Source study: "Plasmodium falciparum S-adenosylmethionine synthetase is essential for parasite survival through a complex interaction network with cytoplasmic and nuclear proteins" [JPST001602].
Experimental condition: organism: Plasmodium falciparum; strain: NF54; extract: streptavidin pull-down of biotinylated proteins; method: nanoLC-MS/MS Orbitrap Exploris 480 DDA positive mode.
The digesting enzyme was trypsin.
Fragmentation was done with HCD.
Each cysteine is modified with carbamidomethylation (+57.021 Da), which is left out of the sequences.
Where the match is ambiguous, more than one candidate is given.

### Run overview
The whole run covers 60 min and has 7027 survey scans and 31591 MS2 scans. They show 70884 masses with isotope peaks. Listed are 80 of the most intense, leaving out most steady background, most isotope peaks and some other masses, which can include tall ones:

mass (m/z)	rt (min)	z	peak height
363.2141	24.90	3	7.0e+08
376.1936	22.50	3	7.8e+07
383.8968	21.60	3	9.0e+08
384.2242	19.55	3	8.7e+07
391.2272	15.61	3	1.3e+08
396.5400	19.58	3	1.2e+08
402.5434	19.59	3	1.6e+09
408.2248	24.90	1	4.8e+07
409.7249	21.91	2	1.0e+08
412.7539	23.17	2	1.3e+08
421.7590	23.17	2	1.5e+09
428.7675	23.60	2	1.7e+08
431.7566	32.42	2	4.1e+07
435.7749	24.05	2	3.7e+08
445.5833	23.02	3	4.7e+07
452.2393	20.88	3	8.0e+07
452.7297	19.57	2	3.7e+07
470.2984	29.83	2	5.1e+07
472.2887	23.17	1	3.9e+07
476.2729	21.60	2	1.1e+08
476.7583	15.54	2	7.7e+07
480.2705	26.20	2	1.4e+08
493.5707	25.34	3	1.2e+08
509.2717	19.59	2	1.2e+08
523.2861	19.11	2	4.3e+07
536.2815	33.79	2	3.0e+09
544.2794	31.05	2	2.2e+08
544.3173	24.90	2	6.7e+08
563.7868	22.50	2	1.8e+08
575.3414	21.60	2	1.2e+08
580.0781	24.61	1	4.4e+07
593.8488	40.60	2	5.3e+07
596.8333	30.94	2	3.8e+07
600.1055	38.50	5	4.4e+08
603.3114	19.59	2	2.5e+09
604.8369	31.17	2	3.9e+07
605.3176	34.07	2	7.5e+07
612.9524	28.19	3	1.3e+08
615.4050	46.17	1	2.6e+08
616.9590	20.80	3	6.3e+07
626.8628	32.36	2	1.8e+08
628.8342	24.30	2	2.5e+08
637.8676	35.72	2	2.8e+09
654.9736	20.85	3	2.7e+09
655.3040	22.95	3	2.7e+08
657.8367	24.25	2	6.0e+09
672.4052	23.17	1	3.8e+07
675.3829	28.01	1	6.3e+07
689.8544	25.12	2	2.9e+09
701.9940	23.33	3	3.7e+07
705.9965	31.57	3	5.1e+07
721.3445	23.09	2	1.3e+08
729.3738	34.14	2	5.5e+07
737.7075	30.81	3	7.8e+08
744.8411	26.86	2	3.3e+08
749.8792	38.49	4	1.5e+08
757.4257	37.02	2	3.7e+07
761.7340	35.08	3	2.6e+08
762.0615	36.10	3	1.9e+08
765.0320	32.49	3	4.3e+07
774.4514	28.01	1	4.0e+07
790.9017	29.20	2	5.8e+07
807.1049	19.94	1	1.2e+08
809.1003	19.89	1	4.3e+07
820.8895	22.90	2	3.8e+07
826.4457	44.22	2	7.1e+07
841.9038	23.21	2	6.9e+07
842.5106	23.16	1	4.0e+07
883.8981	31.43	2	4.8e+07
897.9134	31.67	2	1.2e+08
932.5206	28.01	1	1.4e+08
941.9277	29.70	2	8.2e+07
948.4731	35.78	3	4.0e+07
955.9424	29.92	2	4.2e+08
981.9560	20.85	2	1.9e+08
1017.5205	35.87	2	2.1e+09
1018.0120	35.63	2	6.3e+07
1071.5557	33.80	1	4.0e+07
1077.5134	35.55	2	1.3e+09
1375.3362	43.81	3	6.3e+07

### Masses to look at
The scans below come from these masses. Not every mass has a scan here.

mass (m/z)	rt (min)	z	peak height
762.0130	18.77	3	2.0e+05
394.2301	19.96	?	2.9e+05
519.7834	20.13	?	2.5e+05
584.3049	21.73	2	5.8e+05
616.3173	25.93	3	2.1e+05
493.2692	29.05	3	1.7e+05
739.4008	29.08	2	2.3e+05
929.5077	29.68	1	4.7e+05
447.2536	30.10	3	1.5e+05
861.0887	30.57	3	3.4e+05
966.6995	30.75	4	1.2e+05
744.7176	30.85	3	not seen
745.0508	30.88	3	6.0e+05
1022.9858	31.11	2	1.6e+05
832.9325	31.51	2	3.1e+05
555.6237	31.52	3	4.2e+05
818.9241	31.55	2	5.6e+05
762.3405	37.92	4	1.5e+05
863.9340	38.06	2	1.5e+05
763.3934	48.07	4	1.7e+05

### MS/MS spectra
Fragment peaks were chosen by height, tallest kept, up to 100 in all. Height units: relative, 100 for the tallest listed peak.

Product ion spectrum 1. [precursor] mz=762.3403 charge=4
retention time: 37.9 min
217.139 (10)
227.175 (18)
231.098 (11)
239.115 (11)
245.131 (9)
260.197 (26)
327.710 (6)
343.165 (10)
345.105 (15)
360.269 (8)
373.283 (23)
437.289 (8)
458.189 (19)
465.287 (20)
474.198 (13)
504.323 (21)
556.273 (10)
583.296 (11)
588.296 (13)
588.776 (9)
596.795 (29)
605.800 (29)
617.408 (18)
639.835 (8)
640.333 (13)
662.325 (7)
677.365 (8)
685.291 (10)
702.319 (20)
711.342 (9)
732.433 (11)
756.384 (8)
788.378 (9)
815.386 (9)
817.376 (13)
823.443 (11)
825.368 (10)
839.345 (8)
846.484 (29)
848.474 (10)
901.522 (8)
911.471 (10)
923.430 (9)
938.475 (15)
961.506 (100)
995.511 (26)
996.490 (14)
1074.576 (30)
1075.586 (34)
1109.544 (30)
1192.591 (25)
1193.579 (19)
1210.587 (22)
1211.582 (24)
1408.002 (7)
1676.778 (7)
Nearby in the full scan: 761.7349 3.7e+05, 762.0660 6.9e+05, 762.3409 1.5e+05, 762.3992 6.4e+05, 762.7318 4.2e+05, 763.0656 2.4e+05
Assignments: no assignments
Sequence: no confident match
A peptide near this m/z would explain some peaks: IITHPNFNGNTLDNDIMLIK/3 at m/z 761.73, with b2 227.175, y2 260.197, y3 373.283, y4 504.323, y5 617.408, y6 732.433, b7 823.443, y8 961.506

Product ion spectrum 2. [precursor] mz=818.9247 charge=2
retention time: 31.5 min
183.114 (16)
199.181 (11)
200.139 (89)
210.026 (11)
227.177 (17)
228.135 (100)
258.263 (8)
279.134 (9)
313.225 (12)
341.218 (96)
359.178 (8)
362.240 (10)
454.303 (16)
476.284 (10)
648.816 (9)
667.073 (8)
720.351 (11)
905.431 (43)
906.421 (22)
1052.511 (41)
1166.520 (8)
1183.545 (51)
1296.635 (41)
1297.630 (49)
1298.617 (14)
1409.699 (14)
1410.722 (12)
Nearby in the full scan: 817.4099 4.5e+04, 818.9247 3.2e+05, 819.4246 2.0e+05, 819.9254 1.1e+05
Assignments: y3 362.240, y4 476.284, y6 720.351, y8 905.431, y9 1052.511, y10 1183.545, y11 1296.635, y11^2 648.816, y12 1409.699, b2 228.135, b3 341.218, b4 454.303, y10-NH3 1166.520, a2 200.139, a3 313.225, internal-LI-CO 199.181, internal-LI 227.177, y11+i 1297.630
Sequence: NLIIMFGQEDNKSK
P(correct): 99%
Competing matches: none close

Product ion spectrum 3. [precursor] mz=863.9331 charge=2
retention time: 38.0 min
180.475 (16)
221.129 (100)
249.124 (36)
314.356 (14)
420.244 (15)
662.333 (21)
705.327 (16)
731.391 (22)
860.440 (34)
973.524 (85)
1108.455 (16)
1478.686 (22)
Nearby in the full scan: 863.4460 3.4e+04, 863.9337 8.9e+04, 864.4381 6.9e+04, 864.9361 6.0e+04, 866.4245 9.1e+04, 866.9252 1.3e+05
Assignments: y6 731.391, y7 860.440, y8 973.524, b2 249.124, a2 221.129
Sequence: TFYDNILENEDLLK
P(correct): 90%
Competing matches: none close

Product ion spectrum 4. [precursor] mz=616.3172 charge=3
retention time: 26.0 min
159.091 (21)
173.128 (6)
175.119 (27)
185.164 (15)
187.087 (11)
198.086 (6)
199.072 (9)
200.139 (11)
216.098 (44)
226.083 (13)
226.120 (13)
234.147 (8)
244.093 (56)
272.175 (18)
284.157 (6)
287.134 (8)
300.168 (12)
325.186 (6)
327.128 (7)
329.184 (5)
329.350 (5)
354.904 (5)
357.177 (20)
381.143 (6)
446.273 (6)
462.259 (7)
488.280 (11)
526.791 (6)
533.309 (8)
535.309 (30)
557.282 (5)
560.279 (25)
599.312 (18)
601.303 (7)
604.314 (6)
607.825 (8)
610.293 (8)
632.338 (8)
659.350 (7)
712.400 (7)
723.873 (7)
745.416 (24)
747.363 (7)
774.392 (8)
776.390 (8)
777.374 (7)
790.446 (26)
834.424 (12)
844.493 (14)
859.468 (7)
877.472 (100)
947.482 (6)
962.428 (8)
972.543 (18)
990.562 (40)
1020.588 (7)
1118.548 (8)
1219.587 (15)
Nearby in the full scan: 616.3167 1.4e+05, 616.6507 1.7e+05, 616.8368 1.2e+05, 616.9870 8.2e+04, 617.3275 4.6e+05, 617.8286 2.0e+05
Assignments: y5 632.338, y6 747.363, y8 947.482, y10 1118.548, y11 1219.587, y11^2 610.293, y13^2 723.873, y14^2 774.392, b2 300.168, y11-H2O^2 601.303, a2 272.175, W immonium 159.091
Sequence: IWTNITGNLSDKENNK
P(correct): 90%
Competing matches: none close

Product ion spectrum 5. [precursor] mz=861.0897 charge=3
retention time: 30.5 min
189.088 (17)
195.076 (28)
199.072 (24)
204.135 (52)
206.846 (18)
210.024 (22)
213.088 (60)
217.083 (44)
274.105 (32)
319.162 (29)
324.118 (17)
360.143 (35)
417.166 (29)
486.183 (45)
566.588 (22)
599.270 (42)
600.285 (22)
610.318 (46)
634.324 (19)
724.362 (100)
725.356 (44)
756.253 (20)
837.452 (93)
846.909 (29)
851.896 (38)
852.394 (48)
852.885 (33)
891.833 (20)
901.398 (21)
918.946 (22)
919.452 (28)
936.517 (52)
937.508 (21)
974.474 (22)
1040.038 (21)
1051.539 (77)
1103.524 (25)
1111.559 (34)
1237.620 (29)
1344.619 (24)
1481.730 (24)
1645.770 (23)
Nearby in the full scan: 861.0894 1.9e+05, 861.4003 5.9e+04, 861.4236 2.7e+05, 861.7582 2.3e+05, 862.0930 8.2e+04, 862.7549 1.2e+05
Assignments: y2 204.135, y3 319.162, y5 610.318, y6 724.362, y7 837.452, y8 936.517, y9 1051.539, y10 1237.620, y15^2 918.946, y19^2 1111.559, b3 360.143, b4 417.166, b12 1344.619, y16-NH3^2 974.474, b2-H2O 213.088, b5-H2O 486.183, b6-H2O 599.270, b11-NH3^2 600.285, internal-SE-CO 189.088, internal-SE-H2O 199.072, internal-SE 217.083, internal-SEG 274.105, y15^2+i 919.452
Sequence: [+42.0106]-TSEGSIQLKDDQWDVINYKDGK
P(correct): 99%
Competing matches: none close

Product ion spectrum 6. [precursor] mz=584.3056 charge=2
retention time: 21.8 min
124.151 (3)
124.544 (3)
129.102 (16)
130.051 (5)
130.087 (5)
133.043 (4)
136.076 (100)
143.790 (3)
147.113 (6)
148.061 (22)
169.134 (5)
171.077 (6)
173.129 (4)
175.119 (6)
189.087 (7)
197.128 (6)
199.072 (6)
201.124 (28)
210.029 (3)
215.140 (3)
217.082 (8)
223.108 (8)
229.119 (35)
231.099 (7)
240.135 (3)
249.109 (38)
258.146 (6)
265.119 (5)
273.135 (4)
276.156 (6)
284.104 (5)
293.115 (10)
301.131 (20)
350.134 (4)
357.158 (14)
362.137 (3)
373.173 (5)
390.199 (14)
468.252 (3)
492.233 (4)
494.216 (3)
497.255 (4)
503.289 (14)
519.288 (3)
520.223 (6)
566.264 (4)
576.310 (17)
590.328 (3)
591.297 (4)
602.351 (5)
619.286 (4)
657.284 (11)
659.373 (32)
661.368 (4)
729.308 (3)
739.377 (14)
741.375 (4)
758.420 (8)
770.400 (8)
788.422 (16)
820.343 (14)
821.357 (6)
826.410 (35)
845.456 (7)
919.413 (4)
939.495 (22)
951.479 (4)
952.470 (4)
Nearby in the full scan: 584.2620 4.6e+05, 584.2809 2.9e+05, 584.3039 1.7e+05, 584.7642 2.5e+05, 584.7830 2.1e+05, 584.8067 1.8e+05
Assignments: y1 175.119, y5 519.288, y6 576.310, y7 739.377, y8 826.410, y9 939.495, b2 229.119, a2 201.124, internal-GTV-H2O 240.135, internal-GTV 258.146, Y immonium 136.076
Sequence: VEISYGSGTVR
P(correct): 99%
Competing matches: none close
Another precursor seems to contribute: ESYEGVLNEK/2 at m/z 584.28, with y1 147.113, b2 217.082, y2 276.156, y3 390.199, y5 602.351, y6 659.373, y7 788.422, y8 951.479

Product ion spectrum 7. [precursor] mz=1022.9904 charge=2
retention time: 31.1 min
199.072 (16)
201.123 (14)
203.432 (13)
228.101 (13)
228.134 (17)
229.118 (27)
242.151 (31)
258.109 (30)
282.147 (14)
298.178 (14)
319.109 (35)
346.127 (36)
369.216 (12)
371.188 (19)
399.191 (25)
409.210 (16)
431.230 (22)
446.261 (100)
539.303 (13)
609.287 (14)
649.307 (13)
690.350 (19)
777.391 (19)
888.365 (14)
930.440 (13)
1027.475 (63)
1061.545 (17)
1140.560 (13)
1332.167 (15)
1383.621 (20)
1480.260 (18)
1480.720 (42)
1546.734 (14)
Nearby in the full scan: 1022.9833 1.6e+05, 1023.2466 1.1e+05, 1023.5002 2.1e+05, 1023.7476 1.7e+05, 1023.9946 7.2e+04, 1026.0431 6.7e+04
Assignments: y8 930.440, y9 1027.475, y10 1140.560, y12 1383.621, y13 1546.734, b2 242.151, b3 371.188, b7-NH3 888.365, internal-LPS 298.178
Sequence: IQEQYENLPSTFESTMK
P(correct): 90%
Competing matches: none close

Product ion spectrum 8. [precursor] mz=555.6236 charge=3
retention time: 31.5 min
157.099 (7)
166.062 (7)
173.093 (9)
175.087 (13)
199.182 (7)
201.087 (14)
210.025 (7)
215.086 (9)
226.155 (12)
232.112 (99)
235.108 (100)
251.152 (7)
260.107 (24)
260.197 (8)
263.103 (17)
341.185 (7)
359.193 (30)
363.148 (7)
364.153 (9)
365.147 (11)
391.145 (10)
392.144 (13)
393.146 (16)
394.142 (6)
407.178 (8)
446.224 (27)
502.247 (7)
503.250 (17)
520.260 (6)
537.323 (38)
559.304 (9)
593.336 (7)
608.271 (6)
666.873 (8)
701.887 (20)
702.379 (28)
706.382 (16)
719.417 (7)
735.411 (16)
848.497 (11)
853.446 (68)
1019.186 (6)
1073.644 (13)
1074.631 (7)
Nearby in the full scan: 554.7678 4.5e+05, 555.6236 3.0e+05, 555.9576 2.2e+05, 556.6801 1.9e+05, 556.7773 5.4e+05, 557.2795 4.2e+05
Assignments: y2 260.197, y6 735.411, y7 848.497, y9 1073.644, y9^2 537.323, y12^2 701.887, b2 263.103, y10-NH3^2 593.336, a2 235.108
Sequence: DFAEEPKIEQFALK
P(correct): 90%
Competing matches: none close

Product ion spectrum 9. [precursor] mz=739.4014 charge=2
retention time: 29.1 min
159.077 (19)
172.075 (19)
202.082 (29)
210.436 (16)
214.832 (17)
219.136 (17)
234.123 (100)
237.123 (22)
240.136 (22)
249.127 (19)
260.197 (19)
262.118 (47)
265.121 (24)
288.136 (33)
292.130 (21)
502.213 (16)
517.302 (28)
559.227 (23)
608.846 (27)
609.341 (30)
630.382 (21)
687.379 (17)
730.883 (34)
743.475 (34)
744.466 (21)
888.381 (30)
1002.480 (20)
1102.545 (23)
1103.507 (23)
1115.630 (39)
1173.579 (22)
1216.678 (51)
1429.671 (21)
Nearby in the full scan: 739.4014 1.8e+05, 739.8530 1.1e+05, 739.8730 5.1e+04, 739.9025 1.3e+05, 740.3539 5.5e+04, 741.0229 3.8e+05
Assignments: y2 260.197, y4 517.302, y5 630.382, y9 1115.630, y10 1216.678, y10^2 608.846, b2 262.118, a2 234.123, precursor-NH3^2 730.883
Sequence: NFTDEKLIEQLK
P(correct): 99%
Competing matches: none close

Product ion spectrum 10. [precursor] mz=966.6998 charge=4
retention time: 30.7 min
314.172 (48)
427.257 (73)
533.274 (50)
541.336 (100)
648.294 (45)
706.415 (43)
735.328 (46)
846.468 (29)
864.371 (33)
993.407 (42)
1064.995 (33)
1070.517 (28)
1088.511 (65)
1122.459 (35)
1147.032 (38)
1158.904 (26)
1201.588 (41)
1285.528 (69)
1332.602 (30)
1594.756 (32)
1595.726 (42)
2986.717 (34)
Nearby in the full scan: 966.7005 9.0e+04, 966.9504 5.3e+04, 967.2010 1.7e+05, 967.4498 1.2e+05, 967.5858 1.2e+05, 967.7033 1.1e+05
Assignments: y5 533.274, y6 648.294, y7 735.328, y8 864.371, y9 993.407, y10 1122.459, y11 1285.528, b10 1088.511, b11 1201.588, b10-H2O 1070.517
Sequence: VTDVKDDDSLLEDQYSFGNKPIVYEEESDAGETR
P(correct): 90%
Competing matches: none close

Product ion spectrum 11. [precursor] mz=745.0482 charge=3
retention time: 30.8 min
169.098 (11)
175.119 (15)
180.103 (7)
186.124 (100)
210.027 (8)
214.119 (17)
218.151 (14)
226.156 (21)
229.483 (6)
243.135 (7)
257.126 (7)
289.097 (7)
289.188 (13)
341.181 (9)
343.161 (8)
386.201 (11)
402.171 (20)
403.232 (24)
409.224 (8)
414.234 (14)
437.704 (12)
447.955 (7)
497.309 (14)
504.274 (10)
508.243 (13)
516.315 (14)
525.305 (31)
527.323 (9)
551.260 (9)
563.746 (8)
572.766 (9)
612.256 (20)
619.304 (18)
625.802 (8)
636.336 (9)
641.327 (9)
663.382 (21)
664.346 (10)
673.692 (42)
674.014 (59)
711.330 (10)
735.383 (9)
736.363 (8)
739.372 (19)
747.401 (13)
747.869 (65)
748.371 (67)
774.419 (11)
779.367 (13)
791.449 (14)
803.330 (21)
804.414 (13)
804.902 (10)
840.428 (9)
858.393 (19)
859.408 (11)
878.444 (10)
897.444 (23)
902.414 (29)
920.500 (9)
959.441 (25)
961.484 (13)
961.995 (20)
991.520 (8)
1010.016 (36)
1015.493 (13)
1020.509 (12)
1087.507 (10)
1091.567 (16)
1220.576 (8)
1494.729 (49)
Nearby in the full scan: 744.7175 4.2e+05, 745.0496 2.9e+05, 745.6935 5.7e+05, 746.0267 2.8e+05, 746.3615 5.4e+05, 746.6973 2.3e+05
Assignments: y1 175.119, y3 403.232, y4 504.274, y5 619.304, y6 747.401, y8 1020.509, y10^2 625.802, y12 1494.729, y12^2 747.869, y13^2 804.414, y15^2 897.444, y16^2 961.484, y16^3 641.327, y17^2 1010.016, b2 214.119, y3-NH3 386.201, a2 186.124, internal-PKD 341.181, internal-PKDAL 525.305, y12^2+i 748.371
Sequence: NVPKDALPFTECLKDTVER picked at isotope +1
P(correct): 95%
Competing matches: none close

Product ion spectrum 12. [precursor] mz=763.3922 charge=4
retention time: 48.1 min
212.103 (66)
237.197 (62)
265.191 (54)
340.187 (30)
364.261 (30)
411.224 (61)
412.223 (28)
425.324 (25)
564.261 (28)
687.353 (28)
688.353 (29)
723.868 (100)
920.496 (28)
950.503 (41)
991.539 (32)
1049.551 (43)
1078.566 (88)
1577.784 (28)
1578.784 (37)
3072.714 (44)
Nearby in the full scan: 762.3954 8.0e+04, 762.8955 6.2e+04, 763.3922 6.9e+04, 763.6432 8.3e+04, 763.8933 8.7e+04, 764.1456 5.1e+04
Assignments: no assignments
Sequence: unknown

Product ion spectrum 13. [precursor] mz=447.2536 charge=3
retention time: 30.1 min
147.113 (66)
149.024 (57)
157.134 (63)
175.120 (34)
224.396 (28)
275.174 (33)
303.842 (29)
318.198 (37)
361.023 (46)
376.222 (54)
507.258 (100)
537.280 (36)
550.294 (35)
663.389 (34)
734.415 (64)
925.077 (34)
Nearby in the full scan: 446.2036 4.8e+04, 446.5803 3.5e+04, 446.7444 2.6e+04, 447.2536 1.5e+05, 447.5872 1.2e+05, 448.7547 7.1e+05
Assignments: y1 147.113, y3 275.174, y4 376.222, y5 507.258, b5 550.294, b6 663.389, b7 734.415, a2 157.134
Sequence: ALIHDIAVMTGAK
P(correct): 99%
Competing matches: none close

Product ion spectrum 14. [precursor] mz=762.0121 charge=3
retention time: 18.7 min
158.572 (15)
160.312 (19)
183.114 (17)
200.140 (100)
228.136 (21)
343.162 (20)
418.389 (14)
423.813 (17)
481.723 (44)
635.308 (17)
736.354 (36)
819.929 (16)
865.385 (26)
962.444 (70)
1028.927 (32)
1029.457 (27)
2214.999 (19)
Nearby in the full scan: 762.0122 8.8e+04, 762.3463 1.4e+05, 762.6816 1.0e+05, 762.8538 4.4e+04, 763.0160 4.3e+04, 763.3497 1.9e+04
Assignments: y6 635.308, y7 736.354, y8 865.385, y9 962.444, y9^2 481.723, b2 228.136, b3 343.162, a2 200.140
Sequence: NIDVNGSKDEYSPETESANSK
P(correct): 90%
Competing matches: none close

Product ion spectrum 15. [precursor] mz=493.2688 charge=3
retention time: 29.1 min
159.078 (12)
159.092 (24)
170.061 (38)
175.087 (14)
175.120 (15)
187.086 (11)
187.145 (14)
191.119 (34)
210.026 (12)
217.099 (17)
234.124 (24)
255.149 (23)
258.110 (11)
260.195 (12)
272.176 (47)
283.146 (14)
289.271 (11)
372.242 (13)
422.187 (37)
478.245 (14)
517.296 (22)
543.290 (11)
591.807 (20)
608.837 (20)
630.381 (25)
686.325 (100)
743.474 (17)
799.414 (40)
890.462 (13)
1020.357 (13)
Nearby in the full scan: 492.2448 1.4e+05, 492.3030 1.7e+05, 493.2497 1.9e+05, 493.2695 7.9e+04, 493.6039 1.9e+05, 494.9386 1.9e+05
Same neutral mass as scan 9, at another charge and at about the same time. Recurring here: that scan's y2, y4, y5 and y10^2.
Assignments: y2 260.195, y4 517.296, y5 630.381, y6 743.474, y6^2 372.242, y10^2 608.837, a2 234.124
Sequence: NFTDEKLIEQLK
P(correct): 90%
Competing matches: none close

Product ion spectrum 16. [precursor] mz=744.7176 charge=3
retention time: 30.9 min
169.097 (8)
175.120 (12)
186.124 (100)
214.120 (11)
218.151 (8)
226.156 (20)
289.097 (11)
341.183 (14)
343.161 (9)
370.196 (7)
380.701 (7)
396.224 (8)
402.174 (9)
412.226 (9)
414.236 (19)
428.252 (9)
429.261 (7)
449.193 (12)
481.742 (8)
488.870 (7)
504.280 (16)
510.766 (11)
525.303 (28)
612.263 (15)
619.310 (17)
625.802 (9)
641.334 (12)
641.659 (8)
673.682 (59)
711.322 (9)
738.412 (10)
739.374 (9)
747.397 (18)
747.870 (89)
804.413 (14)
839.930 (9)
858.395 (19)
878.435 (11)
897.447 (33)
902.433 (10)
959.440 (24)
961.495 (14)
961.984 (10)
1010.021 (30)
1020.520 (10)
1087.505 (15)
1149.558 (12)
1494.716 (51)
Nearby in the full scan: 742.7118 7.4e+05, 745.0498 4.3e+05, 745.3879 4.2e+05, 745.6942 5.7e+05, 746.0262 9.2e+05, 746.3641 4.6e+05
Assignments: y1 175.120, y4 504.280, y5 619.310, y6 747.397, y8 1020.520, y8^2 510.766, y9 1149.558, y10^2 625.802, y12 1494.716, y12^2 747.870, y13^2 804.413, y14^2 839.930, y15^2 897.447, y16^2 961.495, y16^3 641.334, y17^2 1010.021, y17^3 673.682, b2 214.120, b7 738.412, a2 186.124, internal-PK 226.156, internal-PKD 341.183, internal-KDAL 428.252, internal-PKDAL 525.303
Sequence: NVPKDALPFTECLKDTVER
P(correct): 99%
Competing matches: none close

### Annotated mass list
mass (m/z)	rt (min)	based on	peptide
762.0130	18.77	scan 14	NIDVNGSKDEYSPETESANSK
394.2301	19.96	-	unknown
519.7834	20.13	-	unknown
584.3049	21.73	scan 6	VEISYGSGTVR
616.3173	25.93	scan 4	IWTNITGNLSDKENNK
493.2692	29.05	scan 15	NFTDEKLIEQLK
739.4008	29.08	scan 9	NFTDEKLIEQLK
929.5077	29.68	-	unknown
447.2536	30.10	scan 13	ALIHDIAVMTGAK
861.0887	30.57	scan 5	[+42.0106]-TSEGSIQLKDDQWDVINYKDGK
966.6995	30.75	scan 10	VTDVKDDDSLLEDQYSFGNKPIVYEEESDAGETR
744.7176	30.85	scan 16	NVPKDALPFTECLKDTVER
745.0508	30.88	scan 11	NVPKDALPFTECLKDTVER picked at isotope +1
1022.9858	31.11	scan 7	IQEQYENLPSTFESTMK
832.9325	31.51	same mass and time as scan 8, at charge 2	DFAEEPKIEQFALK
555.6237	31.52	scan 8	DFAEEPKIEQFALK
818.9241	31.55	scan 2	NLIIMFGQEDNKSK
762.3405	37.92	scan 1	unknown
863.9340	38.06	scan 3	TFYDNILENEDLLK
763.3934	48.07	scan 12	unknown